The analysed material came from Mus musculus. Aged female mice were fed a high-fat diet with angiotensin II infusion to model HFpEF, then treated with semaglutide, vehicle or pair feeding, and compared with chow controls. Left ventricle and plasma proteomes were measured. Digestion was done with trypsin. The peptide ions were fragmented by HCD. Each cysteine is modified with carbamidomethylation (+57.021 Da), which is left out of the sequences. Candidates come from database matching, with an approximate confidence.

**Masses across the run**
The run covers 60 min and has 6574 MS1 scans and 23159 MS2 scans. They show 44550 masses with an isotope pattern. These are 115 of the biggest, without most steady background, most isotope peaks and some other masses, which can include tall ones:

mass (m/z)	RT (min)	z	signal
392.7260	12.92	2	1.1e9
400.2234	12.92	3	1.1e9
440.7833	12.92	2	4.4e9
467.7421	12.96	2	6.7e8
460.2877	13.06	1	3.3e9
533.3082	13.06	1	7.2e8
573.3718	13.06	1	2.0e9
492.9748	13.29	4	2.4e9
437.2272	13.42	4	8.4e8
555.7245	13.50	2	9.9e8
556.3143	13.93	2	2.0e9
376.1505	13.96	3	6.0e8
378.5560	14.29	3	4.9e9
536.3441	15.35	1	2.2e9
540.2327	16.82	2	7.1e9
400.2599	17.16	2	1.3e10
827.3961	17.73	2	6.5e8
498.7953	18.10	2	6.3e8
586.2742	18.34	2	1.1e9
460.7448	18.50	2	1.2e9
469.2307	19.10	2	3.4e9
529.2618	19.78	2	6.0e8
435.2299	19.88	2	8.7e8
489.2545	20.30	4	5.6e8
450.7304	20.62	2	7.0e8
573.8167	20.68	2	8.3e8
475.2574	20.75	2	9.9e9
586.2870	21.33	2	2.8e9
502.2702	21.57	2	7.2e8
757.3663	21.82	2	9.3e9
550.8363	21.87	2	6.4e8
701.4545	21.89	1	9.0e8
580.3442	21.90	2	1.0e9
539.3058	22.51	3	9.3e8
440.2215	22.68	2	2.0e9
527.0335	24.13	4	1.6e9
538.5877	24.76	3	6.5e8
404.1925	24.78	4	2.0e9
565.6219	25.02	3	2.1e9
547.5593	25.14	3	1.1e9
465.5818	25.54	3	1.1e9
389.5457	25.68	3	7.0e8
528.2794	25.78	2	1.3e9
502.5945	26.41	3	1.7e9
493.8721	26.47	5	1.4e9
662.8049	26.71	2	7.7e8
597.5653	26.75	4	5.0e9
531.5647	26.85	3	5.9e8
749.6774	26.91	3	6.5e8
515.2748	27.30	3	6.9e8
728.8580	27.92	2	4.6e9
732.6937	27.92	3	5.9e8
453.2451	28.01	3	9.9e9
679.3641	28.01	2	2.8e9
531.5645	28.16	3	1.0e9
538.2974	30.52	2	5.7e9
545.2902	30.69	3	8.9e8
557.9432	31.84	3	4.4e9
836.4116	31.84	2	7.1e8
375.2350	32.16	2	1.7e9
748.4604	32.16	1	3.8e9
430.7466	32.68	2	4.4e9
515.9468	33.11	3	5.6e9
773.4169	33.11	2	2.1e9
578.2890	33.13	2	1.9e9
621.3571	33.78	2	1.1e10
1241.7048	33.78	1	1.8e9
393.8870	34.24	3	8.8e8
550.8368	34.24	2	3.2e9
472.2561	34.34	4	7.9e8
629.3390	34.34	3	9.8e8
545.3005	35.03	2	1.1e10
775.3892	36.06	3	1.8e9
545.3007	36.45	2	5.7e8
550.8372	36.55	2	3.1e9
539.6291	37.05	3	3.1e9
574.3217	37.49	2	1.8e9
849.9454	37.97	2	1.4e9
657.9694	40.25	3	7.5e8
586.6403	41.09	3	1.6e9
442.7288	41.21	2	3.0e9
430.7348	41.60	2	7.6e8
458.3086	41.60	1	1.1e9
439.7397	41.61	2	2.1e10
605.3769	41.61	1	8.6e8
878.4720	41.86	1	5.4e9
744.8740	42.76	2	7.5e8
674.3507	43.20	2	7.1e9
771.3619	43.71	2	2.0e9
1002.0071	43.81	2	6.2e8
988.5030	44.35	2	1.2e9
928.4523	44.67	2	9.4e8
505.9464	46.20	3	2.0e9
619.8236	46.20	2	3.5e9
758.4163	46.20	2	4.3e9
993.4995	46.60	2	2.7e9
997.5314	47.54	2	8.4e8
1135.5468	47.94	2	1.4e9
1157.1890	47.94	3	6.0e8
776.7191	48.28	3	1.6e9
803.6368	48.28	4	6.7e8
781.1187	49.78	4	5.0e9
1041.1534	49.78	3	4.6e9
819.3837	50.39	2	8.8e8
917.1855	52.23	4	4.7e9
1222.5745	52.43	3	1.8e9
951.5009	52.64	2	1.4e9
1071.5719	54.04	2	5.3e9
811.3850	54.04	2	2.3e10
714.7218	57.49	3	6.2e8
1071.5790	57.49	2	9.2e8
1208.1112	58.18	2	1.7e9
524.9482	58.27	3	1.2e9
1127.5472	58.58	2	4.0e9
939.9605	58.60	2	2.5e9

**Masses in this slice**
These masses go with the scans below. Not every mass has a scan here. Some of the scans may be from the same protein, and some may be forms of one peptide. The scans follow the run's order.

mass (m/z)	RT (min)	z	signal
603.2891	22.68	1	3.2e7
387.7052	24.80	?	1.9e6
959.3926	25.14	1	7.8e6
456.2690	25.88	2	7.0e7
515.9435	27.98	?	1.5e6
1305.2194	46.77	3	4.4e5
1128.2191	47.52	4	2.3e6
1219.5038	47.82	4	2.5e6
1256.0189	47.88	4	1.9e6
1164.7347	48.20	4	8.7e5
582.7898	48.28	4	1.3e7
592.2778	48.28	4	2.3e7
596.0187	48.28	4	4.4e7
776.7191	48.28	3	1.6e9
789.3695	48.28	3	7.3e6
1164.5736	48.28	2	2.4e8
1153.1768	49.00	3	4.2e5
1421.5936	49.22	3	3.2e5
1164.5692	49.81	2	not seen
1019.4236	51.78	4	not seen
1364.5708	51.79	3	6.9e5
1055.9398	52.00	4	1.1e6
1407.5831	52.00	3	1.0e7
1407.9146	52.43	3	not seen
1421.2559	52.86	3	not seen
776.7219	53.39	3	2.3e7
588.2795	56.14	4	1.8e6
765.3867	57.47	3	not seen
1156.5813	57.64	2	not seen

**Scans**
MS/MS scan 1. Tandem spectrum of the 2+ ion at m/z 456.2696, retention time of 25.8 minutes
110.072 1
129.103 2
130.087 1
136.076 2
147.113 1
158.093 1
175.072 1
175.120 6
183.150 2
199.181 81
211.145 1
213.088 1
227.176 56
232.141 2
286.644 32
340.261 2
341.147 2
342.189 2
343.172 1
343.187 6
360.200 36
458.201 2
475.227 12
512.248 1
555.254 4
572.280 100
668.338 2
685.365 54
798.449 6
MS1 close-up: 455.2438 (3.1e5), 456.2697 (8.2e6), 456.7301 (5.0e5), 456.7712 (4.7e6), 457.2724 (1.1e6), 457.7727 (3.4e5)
Assigned peaks: [(175.120, "y1"), (232.141, "y2"), (360.200, "y3"), (475.227, "y4"), (572.280, "y5"), (286.644, "y5++"), (685.365, "y6"), (343.187, "y6++"), (798.449, "y7"), (227.176, "b2"), (340.261, "b3"), (158.093, "y1-NH3"), (342.189, "y3-H2O"), (343.172, "y3-NH3"), (458.201, "y4-NH3"), (555.254, "y5-NH3"), (668.338, "y6-NH3"), (199.181, "a2"), (183.150, "internal-LP-CO"), (211.145, "internal-LP"), (213.088, "internal-PD"), (341.147, "internal-PDQ")]
Best match: LILPDQGR - confident, 99%

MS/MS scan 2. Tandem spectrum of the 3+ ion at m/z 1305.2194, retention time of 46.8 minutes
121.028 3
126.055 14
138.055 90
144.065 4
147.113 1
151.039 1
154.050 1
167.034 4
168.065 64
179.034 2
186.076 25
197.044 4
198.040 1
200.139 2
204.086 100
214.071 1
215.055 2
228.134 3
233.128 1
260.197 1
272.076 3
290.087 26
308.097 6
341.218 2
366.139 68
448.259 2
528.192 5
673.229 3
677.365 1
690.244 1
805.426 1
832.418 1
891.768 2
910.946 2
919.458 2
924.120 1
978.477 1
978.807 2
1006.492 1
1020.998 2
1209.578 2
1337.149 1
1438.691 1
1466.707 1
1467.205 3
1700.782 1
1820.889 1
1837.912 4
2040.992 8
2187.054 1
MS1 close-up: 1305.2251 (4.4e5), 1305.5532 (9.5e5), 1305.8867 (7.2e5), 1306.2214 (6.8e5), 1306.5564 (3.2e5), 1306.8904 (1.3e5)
Assigned peaks: [(147.113, "y1"), (260.197, "y2"), (448.259, "y4"), (677.365, "y6"), (805.426, "y7"), (1006.492, "y9"), (228.134, "b2"), (341.218, "b3"), (832.418, "b7"), (919.458, "b8"), (200.139, "a2"), (138.055, "HexNAc fragment oxonium"), (144.065, "HexNAc fragment oxonium"), (168.065, "HexNAc-2H2O oxonium"), (186.076, "HexNAc-H2O oxonium"), (204.086, "HexNAc oxonium"), (290.087, "NeuGc-H2O oxonium"), (308.097, "NeuGc oxonium"), (366.139, "HexHexNAc oxonium"), (528.192, "Hex2HexNAc oxonium"), (1020.998, "Y1++"), (1837.912, "Y0"), (2040.992, "Y1"), (2187.054, "Y1+Fuc")]
Best match: NLINDYVSN[+2075.7299]QTQGMIK - probable, 90%

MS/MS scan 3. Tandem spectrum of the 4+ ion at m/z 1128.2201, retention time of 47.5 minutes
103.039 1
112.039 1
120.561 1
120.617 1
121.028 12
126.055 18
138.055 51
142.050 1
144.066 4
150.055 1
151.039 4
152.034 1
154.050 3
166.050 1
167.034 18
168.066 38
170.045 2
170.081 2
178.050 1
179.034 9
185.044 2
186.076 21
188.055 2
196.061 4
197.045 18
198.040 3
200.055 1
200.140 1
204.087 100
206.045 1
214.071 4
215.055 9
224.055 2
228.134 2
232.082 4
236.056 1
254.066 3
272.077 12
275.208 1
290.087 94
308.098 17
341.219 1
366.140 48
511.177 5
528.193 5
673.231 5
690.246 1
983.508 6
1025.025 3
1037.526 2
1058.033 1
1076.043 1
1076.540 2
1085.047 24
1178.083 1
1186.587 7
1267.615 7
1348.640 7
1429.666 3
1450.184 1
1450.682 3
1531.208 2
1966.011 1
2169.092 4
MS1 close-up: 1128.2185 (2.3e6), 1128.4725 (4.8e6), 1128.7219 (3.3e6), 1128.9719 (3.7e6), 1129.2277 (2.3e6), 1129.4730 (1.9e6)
Assigned peaks: no ion series assigned
Best match: unassigned

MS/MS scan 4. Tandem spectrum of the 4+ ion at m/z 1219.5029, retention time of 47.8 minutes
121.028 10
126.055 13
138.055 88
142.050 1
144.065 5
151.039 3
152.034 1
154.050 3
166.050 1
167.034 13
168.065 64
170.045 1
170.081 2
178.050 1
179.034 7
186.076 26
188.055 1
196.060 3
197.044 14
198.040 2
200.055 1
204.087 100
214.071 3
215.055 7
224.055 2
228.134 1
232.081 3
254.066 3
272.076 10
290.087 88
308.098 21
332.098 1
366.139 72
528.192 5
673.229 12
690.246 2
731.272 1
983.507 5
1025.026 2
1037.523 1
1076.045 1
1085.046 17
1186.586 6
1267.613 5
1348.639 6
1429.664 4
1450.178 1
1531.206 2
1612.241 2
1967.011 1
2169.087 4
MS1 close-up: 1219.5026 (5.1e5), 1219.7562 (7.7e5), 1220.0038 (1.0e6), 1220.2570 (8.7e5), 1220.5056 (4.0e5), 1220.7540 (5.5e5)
Assigned peaks: no ion series assigned
Best match: no peptide assigned

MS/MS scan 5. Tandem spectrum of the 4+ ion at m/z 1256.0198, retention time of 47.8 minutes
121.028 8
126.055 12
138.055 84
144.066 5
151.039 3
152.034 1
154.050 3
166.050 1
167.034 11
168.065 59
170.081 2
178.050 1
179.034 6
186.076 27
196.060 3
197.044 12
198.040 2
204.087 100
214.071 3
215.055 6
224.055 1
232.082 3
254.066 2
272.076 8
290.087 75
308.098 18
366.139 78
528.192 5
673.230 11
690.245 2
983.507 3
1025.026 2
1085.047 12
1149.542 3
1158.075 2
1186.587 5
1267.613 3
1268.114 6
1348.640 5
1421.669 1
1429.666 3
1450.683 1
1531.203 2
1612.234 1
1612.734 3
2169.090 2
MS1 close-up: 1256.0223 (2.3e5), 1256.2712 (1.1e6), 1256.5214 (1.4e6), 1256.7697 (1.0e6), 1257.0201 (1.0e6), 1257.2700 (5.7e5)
Assigned peaks: no ion series assigned
Best match: none found

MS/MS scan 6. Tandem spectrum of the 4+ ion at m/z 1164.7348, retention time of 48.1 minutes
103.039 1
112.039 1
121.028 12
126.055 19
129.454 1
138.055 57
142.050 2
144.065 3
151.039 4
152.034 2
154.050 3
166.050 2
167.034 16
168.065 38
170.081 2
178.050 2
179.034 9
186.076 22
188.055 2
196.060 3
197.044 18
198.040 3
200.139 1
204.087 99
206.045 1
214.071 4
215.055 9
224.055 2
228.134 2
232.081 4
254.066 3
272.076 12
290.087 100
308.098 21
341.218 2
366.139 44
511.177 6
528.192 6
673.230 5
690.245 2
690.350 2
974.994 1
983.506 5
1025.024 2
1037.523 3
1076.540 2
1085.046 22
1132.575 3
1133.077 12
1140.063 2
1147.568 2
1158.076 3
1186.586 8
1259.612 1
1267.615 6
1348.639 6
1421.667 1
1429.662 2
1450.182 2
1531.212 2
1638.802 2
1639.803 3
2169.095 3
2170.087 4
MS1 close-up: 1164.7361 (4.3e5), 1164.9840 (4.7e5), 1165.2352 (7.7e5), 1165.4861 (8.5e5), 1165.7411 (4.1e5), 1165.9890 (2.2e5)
Assigned peaks: no ion series assigned
Best match: unassigned

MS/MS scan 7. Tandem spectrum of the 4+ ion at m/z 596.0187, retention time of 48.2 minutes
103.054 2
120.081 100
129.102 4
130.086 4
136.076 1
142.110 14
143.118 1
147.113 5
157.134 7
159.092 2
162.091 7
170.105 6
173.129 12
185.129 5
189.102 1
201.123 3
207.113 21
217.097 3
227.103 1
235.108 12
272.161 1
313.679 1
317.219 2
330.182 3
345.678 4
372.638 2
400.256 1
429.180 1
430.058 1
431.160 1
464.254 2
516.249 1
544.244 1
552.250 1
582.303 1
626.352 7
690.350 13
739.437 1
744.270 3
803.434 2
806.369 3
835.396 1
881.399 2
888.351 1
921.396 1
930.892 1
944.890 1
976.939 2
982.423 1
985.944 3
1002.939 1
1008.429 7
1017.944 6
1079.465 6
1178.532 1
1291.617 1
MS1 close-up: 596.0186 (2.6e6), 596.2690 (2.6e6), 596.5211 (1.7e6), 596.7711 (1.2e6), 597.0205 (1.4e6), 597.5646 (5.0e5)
Assigned peaks: [(147.113, "y1"), (317.219, "y3"), (464.254, "y4"), (690.350, "y6"), (345.678, "y6++"), (803.434, "y7"), (235.108, "b2"), (129.102, "y1-H2O"), (130.086, "y1-NH3"), (400.256, "y4-CH4SO"), (626.352, "y6-CH4SO"), (313.679, "y6-CH4SO++"), (739.437, "y7-CH4SO"), (1008.429, "y17-H2O++"), (217.097, "b2-H2O"), (330.182, "b3-H2O"), (207.113, "a2"), (157.134, "internal-IA-CO"), (173.129, "internal-SI-CO"), (185.129, "internal-IA"), (201.123, "internal-SI"), (227.103, "internal-PE"), (272.161, "internal-SIA"), (431.160, "internal-PEM[+15.9949]G"), (544.244, "internal-PEM[+15.9949]GI"), (120.081, "F immonium"), (136.076, "Y immonium")]
Best match: FSIASDYRLEEDVLPEM[+15.9949]GIK with an iron(III) ion in place of three protons (+52.911 Da); the site is not settled - possible, 40%; another sequence or form - possible, 60%

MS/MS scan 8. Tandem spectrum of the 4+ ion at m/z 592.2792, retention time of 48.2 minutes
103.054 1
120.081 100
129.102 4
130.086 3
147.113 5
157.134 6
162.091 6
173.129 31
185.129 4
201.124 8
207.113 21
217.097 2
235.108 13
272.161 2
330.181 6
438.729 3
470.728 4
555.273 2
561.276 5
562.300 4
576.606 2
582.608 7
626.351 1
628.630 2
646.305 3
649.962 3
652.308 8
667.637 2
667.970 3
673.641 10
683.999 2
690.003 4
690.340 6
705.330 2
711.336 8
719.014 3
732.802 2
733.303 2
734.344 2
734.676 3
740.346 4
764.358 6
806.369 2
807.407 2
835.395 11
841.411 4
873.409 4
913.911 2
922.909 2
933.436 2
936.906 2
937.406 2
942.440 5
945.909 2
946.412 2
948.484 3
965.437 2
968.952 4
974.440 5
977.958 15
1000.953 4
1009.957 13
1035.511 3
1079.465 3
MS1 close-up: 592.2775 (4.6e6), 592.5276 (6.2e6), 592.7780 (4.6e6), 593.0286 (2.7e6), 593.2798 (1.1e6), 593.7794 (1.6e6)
Assigned peaks: no ion series assigned
Best match: no confident match

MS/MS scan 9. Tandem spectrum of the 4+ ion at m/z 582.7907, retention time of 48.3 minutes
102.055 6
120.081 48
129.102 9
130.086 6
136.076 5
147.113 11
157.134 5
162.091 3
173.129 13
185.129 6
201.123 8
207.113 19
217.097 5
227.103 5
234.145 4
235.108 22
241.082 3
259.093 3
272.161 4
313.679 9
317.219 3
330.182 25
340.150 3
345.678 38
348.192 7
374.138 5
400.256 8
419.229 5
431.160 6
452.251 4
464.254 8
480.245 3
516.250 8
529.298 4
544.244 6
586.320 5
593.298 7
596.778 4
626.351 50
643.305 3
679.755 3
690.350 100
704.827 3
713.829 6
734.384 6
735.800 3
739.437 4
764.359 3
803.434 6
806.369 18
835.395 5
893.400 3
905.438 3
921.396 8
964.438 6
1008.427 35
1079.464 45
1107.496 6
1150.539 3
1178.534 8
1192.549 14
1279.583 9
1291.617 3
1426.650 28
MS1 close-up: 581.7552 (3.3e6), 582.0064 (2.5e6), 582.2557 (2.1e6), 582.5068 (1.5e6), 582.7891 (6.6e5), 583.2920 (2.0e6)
Assigned peaks: [(147.113, "y1"), (317.219, "y3"), (464.254, "y4"), (593.298, "y5"), (690.350, "y6"), (345.678, "y6++"), (803.434, "y7"), (235.108, "b2"), (348.192, "b3"), (419.229, "b4"), (1426.650, "b12"), (713.829, "b12++"), (129.102, "y1-H2O"), (130.086, "y1-NH3"), (400.256, "y4-CH4SO"), (529.298, "y5-CH4SO"), (626.351, "y6-CH4SO"), (313.679, "y6-CH4SO++"), (739.437, "y7-CH4SO"), (217.097, "b2-H2O"), (330.182, "b3-H2O"), (704.827, "b12-H2O++"), (207.113, "a2"), (157.134, "internal-IA-CO"), (173.129, "internal-SI-CO"), (185.129, "internal-IA"), (201.123, "internal-SI"), (227.103, "internal-PE"), (241.082, "internal-EE-H2O"), (259.093, "internal-EE"), (272.161, "internal-SIA"), (374.138, "internal-PEM[+15.9949]"), (431.160, "internal-PEM[+15.9949]G"), (544.244, "internal-PEM[+15.9949]GI"), (102.055, "E immonium"), (120.081, "F immonium"), (136.076, "Y immonium")]
Best match: FSIASDYRLEEDVLPEM[+15.9949]GIK - confident, 99%

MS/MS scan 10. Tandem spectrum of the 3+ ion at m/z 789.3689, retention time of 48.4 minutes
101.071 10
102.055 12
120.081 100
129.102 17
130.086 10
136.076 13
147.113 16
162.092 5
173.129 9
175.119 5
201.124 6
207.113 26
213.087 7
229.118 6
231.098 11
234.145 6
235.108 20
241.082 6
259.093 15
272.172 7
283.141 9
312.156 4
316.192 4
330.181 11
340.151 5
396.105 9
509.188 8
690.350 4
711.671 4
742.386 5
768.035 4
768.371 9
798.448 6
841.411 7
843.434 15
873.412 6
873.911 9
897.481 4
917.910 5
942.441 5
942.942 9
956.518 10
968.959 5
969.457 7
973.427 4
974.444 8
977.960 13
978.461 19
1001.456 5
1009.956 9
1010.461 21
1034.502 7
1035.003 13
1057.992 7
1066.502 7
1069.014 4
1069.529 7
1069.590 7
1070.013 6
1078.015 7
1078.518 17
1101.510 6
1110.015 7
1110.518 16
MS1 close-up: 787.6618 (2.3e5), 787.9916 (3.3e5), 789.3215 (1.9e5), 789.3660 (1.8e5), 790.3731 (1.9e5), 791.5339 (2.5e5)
Assigned peaks: [(147.113, "y1"), (873.412, "y14++"), (974.444, "y16++"), (1009.956, "y17++"), (1066.502, "y18++"), (1110.015, "y19++"), (235.108, "b2"), (129.102, "y1-H2O"), (130.086, "y1-NH3"), (841.411, "y14-CH4SO++"), (942.441, "y16-CH4SO++"), (977.960, "y17-CH4SO++"), (1034.502, "y18-CH4SO++"), (1057.992, "y18-NH3++"), (1078.015, "y19-CH4SO++"), (330.181, "b3-H2O"), (207.113, "a2"), (768.035, "precursor-CH4SO+++"), (173.129, "internal-SI-CO"), (201.124, "internal-SI"), (231.098, "internal-EE-CO"), (241.082, "internal-EE-H2O"), (259.093, "internal-EE"), (102.055, "E immonium"), (120.081, "F immonium"), (136.076, "Y immonium"), (768.371, "precursor-CH4SO+++ M+1"), (873.911, "y14++ M+1"), (942.942, "y16-CH4SO++ M+1"), (978.461, "y17-CH4SO++ M+1"), (1035.003, "y18-CH4SO++ M+1"), (1078.518, "y19-CH4SO++ M+1"), (1110.518, "y19++ M+1")]
Best match: FSIASDYRLEEDVLPEM[+15.9949]GIK + a calcium ion in place of two protons (+37.947 Da) (site open) - unlikely, 35%; another sequence or form - likely, 65%

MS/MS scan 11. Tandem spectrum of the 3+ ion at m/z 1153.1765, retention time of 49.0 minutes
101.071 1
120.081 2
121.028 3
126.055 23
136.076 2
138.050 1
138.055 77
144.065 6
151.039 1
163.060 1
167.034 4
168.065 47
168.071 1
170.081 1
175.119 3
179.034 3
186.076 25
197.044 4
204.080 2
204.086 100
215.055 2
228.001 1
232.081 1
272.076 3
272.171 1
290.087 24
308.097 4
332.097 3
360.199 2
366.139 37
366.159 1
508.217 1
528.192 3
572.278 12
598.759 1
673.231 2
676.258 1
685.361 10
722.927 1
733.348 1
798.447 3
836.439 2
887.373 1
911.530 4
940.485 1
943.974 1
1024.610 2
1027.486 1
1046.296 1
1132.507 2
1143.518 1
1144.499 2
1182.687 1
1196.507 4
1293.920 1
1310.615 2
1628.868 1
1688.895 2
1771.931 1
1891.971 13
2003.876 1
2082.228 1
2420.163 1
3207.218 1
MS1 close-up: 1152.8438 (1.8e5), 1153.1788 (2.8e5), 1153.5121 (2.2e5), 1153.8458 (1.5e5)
Assigned peaks: [(175.119, "y1"), (360.199, "y3"), (572.278, "y5"), (685.361, "y6"), (798.447, "y7"), (911.530, "y8"), (1024.610, "y9"), (1182.687, "y11"), (138.055, "HexNAc fragment oxonium"), (144.065, "HexNAc fragment oxonium"), (168.065, "HexNAc-2H2O oxonium"), (186.076, "HexNAc-H2O oxonium"), (204.086, "HexNAc oxonium"), (290.087, "NeuGc-H2O oxonium"), (308.097, "NeuGc oxonium"), (366.139, "HexHexNAc oxonium"), (528.192, "Hex2HexNAc oxonium"), (1688.895, "Y0"), (1891.971, "Y1"), (101.071, "Q immonium"), (136.076, "Y immonium")]
Best match: YTGN[+1767.6191]ASALLILPDQGR via the M+1 peak - probable, 90%

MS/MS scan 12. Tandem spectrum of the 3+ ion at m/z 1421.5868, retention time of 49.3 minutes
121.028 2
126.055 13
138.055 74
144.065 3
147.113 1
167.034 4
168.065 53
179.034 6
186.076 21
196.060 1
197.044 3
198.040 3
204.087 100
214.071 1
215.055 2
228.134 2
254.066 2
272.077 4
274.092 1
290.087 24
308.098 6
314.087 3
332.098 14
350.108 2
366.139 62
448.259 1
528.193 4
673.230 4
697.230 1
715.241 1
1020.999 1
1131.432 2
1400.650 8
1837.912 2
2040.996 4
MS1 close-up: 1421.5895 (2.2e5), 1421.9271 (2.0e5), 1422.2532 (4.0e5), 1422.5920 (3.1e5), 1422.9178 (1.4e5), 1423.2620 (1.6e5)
Assigned peaks: [(147.113, "y1"), (448.259, "y4"), (228.134, "b2"), (138.055, "HexNAc fragment oxonium"), (144.065, "HexNAc fragment oxonium"), (168.065, "HexNAc-2H2O oxonium"), (186.076, "HexNAc-H2O oxonium"), (204.087, "HexNAc oxonium"), (274.092, "NeuAc-H2O oxonium"), (366.139, "HexHexNAc oxonium"), (528.193, "Hex2HexNAc oxonium"), (1020.999, "Y1++"), (1837.912, "Y0"), (2040.996, "Y1")]
Best match: NLINDYVSNQTQGMIK plus an N-glycan near 2425 Da; its composition is open - probable, 90%

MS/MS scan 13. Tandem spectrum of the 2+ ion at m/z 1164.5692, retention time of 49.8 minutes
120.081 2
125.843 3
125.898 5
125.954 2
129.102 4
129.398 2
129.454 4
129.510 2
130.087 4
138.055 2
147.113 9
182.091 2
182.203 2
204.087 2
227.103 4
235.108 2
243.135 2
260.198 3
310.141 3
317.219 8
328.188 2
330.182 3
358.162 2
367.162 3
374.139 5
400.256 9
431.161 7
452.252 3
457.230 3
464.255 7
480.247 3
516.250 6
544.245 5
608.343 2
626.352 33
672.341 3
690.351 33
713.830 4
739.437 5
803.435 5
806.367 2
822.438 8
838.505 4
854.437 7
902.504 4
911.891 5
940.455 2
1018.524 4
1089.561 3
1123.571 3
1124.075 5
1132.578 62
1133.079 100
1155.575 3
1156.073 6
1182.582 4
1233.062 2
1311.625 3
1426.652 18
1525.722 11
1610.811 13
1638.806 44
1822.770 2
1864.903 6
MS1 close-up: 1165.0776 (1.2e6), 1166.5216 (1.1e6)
Same neutral mass as scan 9, at another charge, but 2 min later. The peaks in common include scan 9's b2, b12, b12++, y1, y3, y4, y6 and y7.
Assigned peaks: [(147.113, "y1"), (260.198, "y2"), (317.219, "y3"), (464.255, "y4"), (690.351, "y6"), (803.435, "y7"), (902.504, "y8"), (854.437, "y14++"), (235.108, "b2"), (940.455, "b8"), (1182.582, "b10"), (1311.625, "b11"), (1426.652, "b12"), (713.830, "b12++"), (1525.722, "b13"), (1638.806, "b14"), (1864.903, "b16"), (129.102, "y1-H2O"), (130.087, "y1-NH3"), (400.256, "y4-CH4SO"), (626.352, "y6-CH4SO"), (672.341, "y6-H2O"), (739.437, "y7-CH4SO"), (838.505, "y8-CH4SO"), (822.438, "y14-CH4SO++"), (330.182, "b3-H2O"), (1610.811, "a14"), (1132.578, "precursor-CH4SO++"), (1155.575, "precursor-H2O++"), (1156.073, "precursor-NH3++"), (328.188, "internal-DVL"), (374.139, "internal-PEM[+15.9949]"), (431.161, "internal-PEM[+15.9949]G"), (457.230, "internal-EDVL"), (544.245, "internal-PEM[+15.9949]GI"), (120.081, "F immonium"), (1133.079, "precursor-CH4SO++ M+1")]
Best match: FSIASDYRLEEDVLPEM[+15.9949]GIK - probable, 90%

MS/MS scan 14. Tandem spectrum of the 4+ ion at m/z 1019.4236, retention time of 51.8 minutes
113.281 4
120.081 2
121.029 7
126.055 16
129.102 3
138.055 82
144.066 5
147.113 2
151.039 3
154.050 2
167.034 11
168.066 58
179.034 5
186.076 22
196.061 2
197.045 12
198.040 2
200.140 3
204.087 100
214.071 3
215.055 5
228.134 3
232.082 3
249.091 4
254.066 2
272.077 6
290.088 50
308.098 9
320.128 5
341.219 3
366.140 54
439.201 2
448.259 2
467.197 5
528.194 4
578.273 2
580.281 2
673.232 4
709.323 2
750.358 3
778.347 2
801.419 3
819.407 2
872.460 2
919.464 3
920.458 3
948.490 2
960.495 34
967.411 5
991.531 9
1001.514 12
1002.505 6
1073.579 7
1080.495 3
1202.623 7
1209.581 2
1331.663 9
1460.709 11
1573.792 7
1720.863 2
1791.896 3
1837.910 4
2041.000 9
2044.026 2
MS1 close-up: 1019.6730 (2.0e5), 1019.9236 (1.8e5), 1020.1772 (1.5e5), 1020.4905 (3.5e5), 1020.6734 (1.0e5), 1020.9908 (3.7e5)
Assigned peaks: [(147.113, "y1"), (448.259, "y4"), (228.134, "b2"), (341.219, "b3"), (129.102, "y1-H2O"), (200.140, "a2"), (138.055, "HexNAc fragment oxonium"), (144.066, "HexNAc fragment oxonium"), (168.066, "HexNAc-2H2O oxonium"), (186.076, "HexNAc-H2O oxonium"), (204.087, "HexNAc oxonium"), (290.088, "NeuGc-H2O oxonium"), (308.098, "NeuGc oxonium"), (366.140, "HexHexNAc oxonium"), (528.194, "Hex2HexNAc oxonium"), (1837.910, "Y0"), (2041.000, "Y1")]
Best match: NLINDYVSN[+2236.7623]QTQGMIK - probable, 90%

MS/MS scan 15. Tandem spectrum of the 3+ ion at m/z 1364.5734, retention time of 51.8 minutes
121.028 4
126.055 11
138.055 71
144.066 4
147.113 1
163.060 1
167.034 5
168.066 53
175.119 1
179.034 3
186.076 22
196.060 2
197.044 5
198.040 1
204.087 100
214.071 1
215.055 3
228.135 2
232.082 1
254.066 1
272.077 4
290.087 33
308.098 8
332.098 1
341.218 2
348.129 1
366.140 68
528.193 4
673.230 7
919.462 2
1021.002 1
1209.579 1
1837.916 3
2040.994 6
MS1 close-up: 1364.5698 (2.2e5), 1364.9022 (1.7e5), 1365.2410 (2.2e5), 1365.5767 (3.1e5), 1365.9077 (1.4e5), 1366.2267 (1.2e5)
Assigned peaks: [(147.113, "y1"), (228.135, "b2"), (341.218, "b3"), (919.462, "b8"), (138.055, "HexNAc fragment oxonium"), (144.066, "HexNAc fragment oxonium"), (168.066, "HexNAc-2H2O oxonium"), (186.076, "HexNAc-H2O oxonium"), (204.087, "HexNAc oxonium"), (290.087, "NeuGc-H2O oxonium"), (308.098, "NeuGc oxonium"), (366.140, "HexHexNAc oxonium"), (528.193, "Hex2HexNAc oxonium"), (1021.002, "Y1++"), (1837.916, "Y0"), (2040.994, "Y1")]
Best match: NLINDYVSN[+2253.7776]QTQGMIK - probable, 90%

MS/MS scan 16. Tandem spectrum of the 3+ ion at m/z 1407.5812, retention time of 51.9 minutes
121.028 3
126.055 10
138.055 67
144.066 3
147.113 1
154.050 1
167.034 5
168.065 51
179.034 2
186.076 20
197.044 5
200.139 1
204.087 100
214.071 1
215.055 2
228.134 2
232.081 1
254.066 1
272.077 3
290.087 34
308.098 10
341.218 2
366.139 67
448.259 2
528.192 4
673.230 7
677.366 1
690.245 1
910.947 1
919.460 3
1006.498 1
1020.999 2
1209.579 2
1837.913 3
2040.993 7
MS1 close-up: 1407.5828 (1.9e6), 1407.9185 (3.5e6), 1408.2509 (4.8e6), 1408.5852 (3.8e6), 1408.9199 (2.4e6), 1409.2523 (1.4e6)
Assigned peaks: [(147.113, "y1"), (448.259, "y4"), (677.366, "y6"), (1006.498, "y9"), (228.134, "b2"), (341.218, "b3"), (919.460, "b8"), (200.139, "a2"), (138.055, "HexNAc fragment oxonium"), (144.066, "HexNAc fragment oxonium"), (168.065, "HexNAc-2H2O oxonium"), (186.076, "HexNAc-H2O oxonium"), (204.087, "HexNAc oxonium"), (290.087, "NeuGc-H2O oxonium"), (308.098, "NeuGc oxonium"), (366.139, "HexHexNAc oxonium"), (528.192, "Hex2HexNAc oxonium"), (1020.999, "Y1++"), (1837.913, "Y0"), (2040.993, "Y1")]
Best match: NLINDYVSNQTQGMIK with an N-glycan of about 2383 Da, composition not settled - probable, 90%

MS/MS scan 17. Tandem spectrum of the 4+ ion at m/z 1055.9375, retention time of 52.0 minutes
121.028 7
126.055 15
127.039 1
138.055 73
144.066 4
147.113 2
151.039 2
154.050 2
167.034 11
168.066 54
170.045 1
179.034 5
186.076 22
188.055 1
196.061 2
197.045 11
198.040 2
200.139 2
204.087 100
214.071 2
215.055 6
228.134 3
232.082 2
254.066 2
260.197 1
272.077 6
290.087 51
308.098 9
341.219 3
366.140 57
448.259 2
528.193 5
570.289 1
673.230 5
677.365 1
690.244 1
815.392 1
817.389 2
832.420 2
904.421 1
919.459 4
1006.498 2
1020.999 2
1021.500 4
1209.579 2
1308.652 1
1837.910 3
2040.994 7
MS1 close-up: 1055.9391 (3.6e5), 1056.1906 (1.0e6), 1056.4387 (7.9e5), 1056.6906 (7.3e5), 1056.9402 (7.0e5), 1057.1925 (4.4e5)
Assigned peaks: [(147.113, "y1"), (260.197, "y2"), (448.259, "y4"), (677.365, "y6"), (1006.498, "y9"), (228.134, "b2"), (341.219, "b3"), (570.289, "b5"), (832.420, "b7"), (919.459, "b8"), (815.392, "b7-NH3"), (200.139, "a2"), (138.055, "HexNAc fragment oxonium"), (144.066, "HexNAc fragment oxonium"), (168.066, "HexNAc-2H2O oxonium"), (186.076, "HexNAc-H2O oxonium"), (204.087, "HexNAc oxonium"), (290.087, "NeuGc-H2O oxonium"), (308.098, "NeuGc oxonium"), (366.140, "HexHexNAc oxonium"), (528.193, "Hex2HexNAc oxonium"), (1020.999, "Y1++"), (1837.910, "Y0"), (2040.994, "Y1"), (1021.500, "Y1++ M+1")]
Best match: NLINDYVSNQTQGMIK plus an N-glycan near 2383 Da; its composition is open - probable, 90%

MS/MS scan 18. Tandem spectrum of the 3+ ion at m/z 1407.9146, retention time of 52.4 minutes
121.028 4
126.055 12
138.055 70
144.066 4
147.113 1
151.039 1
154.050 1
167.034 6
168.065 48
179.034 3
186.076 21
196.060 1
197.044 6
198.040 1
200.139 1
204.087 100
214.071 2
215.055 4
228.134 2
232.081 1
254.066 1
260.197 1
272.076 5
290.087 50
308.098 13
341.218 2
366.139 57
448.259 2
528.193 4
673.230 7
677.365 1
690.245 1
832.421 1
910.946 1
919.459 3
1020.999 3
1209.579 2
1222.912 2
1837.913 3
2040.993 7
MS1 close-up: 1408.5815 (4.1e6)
Assigned peaks: [(147.113, "y1"), (260.197, "y2"), (448.259, "y4"), (677.365, "y6"), (228.134, "b2"), (341.218, "b3"), (832.421, "b7"), (919.459, "b8"), (200.139, "a2"), (138.055, "HexNAc fragment oxonium"), (144.066, "HexNAc fragment oxonium"), (168.065, "HexNAc-2H2O oxonium"), (186.076, "HexNAc-H2O oxonium"), (204.087, "HexNAc oxonium"), (366.139, "HexHexNAc oxonium"), (528.193, "Hex2HexNAc oxonium"), (1020.999, "Y1++"), (1837.913, "Y0"), (2040.993, "Y1")]
Best match: NLINDYVSNQTQGMIK plus an N-glycan near 2384 Da; its composition is open - probable, 90%

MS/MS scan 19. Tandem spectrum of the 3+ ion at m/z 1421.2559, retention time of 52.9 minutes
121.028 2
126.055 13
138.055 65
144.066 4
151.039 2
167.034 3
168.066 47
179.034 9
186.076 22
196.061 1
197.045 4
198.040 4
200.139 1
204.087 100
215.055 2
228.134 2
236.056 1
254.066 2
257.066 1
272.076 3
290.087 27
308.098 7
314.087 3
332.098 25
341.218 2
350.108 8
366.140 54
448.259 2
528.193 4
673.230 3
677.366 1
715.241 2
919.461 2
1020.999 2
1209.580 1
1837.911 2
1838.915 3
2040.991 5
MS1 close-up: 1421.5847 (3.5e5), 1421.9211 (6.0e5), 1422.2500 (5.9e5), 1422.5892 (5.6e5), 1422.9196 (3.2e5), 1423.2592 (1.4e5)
Assigned peaks: [(448.259, "y4"), (677.366, "y6"), (228.134, "b2"), (341.218, "b3"), (919.461, "b8"), (200.139, "a2"), (138.055, "HexNAc fragment oxonium"), (144.066, "HexNAc fragment oxonium"), (168.066, "HexNAc-2H2O oxonium"), (186.076, "HexNAc-H2O oxonium"), (204.087, "HexNAc oxonium"), (290.087, "NeuGc-H2O oxonium"), (308.098, "NeuGc oxonium"), (366.140, "HexHexNAc oxonium"), (528.193, "Hex2HexNAc oxonium"), (1020.999, "Y1++"), (1837.911, "Y0"), (2040.991, "Y1"), (1838.915, "Y0 M+1")]
Best match: NLINDYVSNQTQGMIK plus an N-glycan near 2424 Da; its composition is open - probable, 90%

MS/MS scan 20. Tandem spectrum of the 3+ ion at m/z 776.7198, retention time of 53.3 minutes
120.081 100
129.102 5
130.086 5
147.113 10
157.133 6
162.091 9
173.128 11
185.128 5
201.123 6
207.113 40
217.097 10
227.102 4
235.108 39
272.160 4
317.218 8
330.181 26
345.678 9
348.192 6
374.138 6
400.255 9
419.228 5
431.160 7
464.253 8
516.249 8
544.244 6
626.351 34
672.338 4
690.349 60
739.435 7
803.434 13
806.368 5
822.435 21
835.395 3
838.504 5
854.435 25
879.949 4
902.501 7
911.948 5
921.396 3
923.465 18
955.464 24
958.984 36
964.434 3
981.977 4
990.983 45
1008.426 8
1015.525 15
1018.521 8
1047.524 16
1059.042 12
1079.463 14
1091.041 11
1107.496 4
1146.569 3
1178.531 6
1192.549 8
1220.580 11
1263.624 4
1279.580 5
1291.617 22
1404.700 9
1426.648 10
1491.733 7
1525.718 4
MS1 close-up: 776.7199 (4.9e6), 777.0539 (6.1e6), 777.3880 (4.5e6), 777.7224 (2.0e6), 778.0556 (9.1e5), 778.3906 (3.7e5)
The same neutral mass as scan 9, at another charge, but 5 min later. Shared peaks include that scan's b4, b12, y1, y3, y4, y6, y6++ and y7.
Assigned peaks: [(147.113, "y1"), (317.218, "y3"), (464.253, "y4"), (690.349, "y6"), (345.678, "y6++"), (803.434, "y7"), (902.501, "y8"), (1146.569, "y10"), (854.435, "y14++"), (911.948, "y15++"), (955.464, "y16++"), (990.983, "y17++"), (1047.524, "y18++"), (1091.041, "y19++"), (235.108, "b2"), (348.192, "b3"), (419.228, "b4"), (1426.648, "b12"), (1525.718, "b13"), (129.102, "y1-H2O"), (130.086, "y1-NH3"), (400.255, "y4-CH4SO"), (626.351, "y6-CH4SO"), (672.338, "y6-H2O"), (739.435, "y7-CH4SO"), (838.504, "y8-CH4SO"), (822.435, "y14-CH4SO++"), (879.949, "y15-CH4SO++"), (923.465, "y16-CH4SO++"), (958.984, "y17-CH4SO++"), (981.977, "y17-H2O++"), (1015.525, "y18-CH4SO++"), (1059.042, "y19-CH4SO++"), (217.097, "b2-H2O"), (330.181, "b3-H2O"), (207.113, "a2"), (157.133, "internal-IA-CO"), (173.128, "internal-SI-CO"), (185.128, "internal-IA"), (201.123, "internal-SI"), (227.102, "internal-PE"), (272.160, "internal-SIA"), (374.138, "internal-PEM[+15.9949]"), (431.160, "internal-PEM[+15.9949]G"), (544.244, "internal-PEM[+15.9949]GI"), (120.081, "F immonium")]
Best match: FSIASDYRLEEDVLPEM[+15.9949]GIK - confident, 99%

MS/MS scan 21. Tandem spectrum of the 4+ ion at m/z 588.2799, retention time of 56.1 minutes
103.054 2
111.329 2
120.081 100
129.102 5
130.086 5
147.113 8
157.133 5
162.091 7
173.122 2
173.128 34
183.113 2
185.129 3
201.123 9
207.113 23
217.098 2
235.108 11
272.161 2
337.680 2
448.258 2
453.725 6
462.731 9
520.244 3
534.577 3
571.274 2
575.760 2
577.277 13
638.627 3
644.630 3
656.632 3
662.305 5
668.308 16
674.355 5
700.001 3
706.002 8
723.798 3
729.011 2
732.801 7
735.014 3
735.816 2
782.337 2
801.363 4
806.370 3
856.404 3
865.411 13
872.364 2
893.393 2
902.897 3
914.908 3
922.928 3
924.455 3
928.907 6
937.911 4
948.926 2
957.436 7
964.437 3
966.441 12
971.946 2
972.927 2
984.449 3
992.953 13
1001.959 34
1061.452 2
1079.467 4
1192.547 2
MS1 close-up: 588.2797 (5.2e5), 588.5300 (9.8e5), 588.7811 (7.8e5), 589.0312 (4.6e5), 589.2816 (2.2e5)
Assigned peaks: no ion series assigned
Best match: no confident match

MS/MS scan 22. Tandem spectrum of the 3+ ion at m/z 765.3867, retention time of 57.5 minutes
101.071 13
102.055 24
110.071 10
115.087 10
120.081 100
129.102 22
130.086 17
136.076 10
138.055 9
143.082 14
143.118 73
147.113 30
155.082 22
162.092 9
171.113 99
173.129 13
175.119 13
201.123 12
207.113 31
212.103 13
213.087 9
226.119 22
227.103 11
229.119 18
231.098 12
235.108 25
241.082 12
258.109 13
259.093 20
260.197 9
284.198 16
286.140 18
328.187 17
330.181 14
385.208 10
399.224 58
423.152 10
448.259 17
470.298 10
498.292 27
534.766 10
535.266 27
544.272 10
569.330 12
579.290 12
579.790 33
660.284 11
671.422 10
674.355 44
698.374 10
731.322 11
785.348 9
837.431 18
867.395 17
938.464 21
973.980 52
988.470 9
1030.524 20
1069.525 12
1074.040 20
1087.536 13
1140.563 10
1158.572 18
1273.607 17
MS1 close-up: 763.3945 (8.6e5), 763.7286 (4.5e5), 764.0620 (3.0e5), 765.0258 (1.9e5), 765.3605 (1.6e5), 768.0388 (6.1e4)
Assigned peaks: [(147.113, "y1"), (260.197, "y2"), (448.259, "y4"), (674.355, "y6"), (837.431, "y14++"), (938.464, "y16++"), (973.980, "y17++"), (1030.524, "y18++"), (1074.040, "y19++"), (235.108, "b2"), (129.102, "y1-H2O"), (130.086, "y1-NH3"), (330.181, "b3-H2O"), (207.113, "a2"), (102.055, "E immonium"), (120.081, "F immonium"), (136.076, "Y immonium")]
Best match: FSIASDYRLEED[-18.0106]VLPEMGIK - unlikely, 25%; FSIASDYRLE[-18.0106]EDVLPEMGIK - unlikely, 5%; FSIASDYRLEE[-18.0106]DVLPEMGIK - unlikely, 5%; another sequence or form - likely, 65%

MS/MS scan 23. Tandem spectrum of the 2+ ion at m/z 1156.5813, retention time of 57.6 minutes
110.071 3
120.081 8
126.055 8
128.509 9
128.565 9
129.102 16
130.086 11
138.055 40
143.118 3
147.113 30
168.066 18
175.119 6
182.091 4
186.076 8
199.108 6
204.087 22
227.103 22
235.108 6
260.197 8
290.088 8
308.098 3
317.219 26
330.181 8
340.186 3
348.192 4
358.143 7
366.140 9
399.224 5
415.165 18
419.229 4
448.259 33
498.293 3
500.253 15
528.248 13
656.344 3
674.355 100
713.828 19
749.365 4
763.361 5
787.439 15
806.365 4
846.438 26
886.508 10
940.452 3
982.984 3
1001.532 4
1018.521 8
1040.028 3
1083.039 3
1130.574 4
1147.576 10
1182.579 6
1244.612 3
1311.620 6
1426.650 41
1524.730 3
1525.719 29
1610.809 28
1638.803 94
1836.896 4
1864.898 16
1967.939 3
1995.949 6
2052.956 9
Relative to scan 13, this peptide measures about 15.98 Da lighter. Shared peaks include scan 13's b12, b12++, b13, b14, b16, y1, y2 and y3. Moved by the same mass, divided by the ion's charge: scan 13's y8 to 886.508, y14++ to 846.438.
Assigned peaks: [(147.113, "y1"), (260.197, "y2"), (317.219, "y3"), (448.259, "y4"), (674.355, "y6"), (787.439, "y7"), (886.508, "y8"), (1001.532, "y9"), (1130.574, "y10"), (846.438, "y14++"), (982.984, "y17++"), (1083.039, "y19++"), (235.108, "b2"), (348.192, "b3"), (419.229, "b4"), (940.452, "b8"), (1182.579, "b10"), (1311.620, "b11"), (1426.650, "b12"), (713.828, "b12++"), (1525.719, "b13"), (763.361, "b13++"), (1638.803, "b14"), (1864.898, "b16"), (1995.949, "b17"), (2052.956, "b18"), (129.102, "y1-H2O"), (130.086, "y1-NH3"), (656.344, "y6-H2O"), (330.181, "b3-H2O"), (1610.809, "a14"), (1836.896, "a16"), (1967.939, "a17"), (1147.576, "precursor-H2O++"), (199.108, "internal-PE-CO"), (227.103, "internal-PE"), (340.186, "internal-LPE"), (358.143, "internal-PEM"), (415.165, "internal-PEMG"), (528.248, "internal-PEMGI"), (120.081, "F immonium")]
Best match: FSIASDYRLEEDVLPEMGIK - confident, 99%

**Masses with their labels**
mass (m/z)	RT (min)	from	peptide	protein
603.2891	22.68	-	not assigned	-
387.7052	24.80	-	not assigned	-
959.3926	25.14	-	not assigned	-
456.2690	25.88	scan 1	LILPDQGR	Serpina3k
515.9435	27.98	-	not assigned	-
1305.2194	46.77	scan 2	NLINDYVSN[+2075.7299]QTQGMIK	Serpina3k
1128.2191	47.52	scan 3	not assigned	-
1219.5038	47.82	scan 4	not assigned	-
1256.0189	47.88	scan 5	not assigned	-
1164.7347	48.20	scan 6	not assigned	-
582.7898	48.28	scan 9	FSIASDYRLEEDVLPEM[+15.9949]GIK	Serpina3k
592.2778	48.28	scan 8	not assigned	-
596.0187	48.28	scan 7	FSIASDYRLEEDVLPEM[+15.9949]GIK + an iron(III) ion in place of three protons (+52.911 Da) (site open) (only a guess)	Serpina3k, if the peptide is right
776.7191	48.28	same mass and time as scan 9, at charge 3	FSIASDYRLEEDVLPEM[+15.9949]GIK	Serpina3k
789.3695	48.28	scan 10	FSIASDYRLEEDVLPEM[+15.9949]GIK with a calcium ion in place of two protons (+37.947 Da); the site is not settled (only a guess)	Serpina3k, if the peptide is right
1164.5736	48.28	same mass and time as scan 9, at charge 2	FSIASDYRLEEDVLPEM[+15.9949]GIK	Serpina3k
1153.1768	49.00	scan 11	YTGN[+1767.6191]ASALLILPDQGR via the M+1 peak	Serpina3k
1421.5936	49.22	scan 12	NLINDYVSNQTQGMIK carrying about 2425 Da of N-glycan of unsettled composition	Serpina3k
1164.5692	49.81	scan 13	FSIASDYRLEEDVLPEM[+15.9949]GIK	Serpina3k
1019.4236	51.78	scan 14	NLINDYVSN[+2236.7623]QTQGMIK	Serpina3k
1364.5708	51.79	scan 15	NLINDYVSN[+2253.7776]QTQGMIK	Serpina3k
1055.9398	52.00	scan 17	NLINDYVSNQTQGMIK plus an N-glycan near 2383 Da; its composition is open	Serpina3k
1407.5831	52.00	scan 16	NLINDYVSNQTQGMIK, glycosylated (about 2383 Da of glycan, composition uncertain)	Serpina3k
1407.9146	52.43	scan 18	NLINDYVSNQTQGMIK, glycosylated (about 2384 Da of glycan, composition uncertain)	Serpina3k
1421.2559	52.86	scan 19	NLINDYVSNQTQGMIK carrying about 2424 Da of N-glycan of unsettled composition	Serpina3k
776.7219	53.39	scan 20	FSIASDYRLEEDVLPEM[+15.9949]GIK	Serpina3k
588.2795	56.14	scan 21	not assigned	-
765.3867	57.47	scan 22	FSIASDYRLEED[-18.0106]VLPEMGIK (only a guess)	Serpina3k, if the peptide is right
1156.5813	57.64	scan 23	FSIASDYRLEEDVLPEMGIK	Serpina3k

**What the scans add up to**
- Scans 1, 2, 9, 11, 12, 13, 14, 15, 16, 17, 18, 19, 20 and 23: 4 peptides of Serine (or cysteine) peptidase inhibitor, clade A, member 3K (Serpina3k, A0A0R4J0I1). These scans cover residues 177-192, 267-282 and 315-334 of its 418 residues. Scans 7, 10 and 22 may belong here too.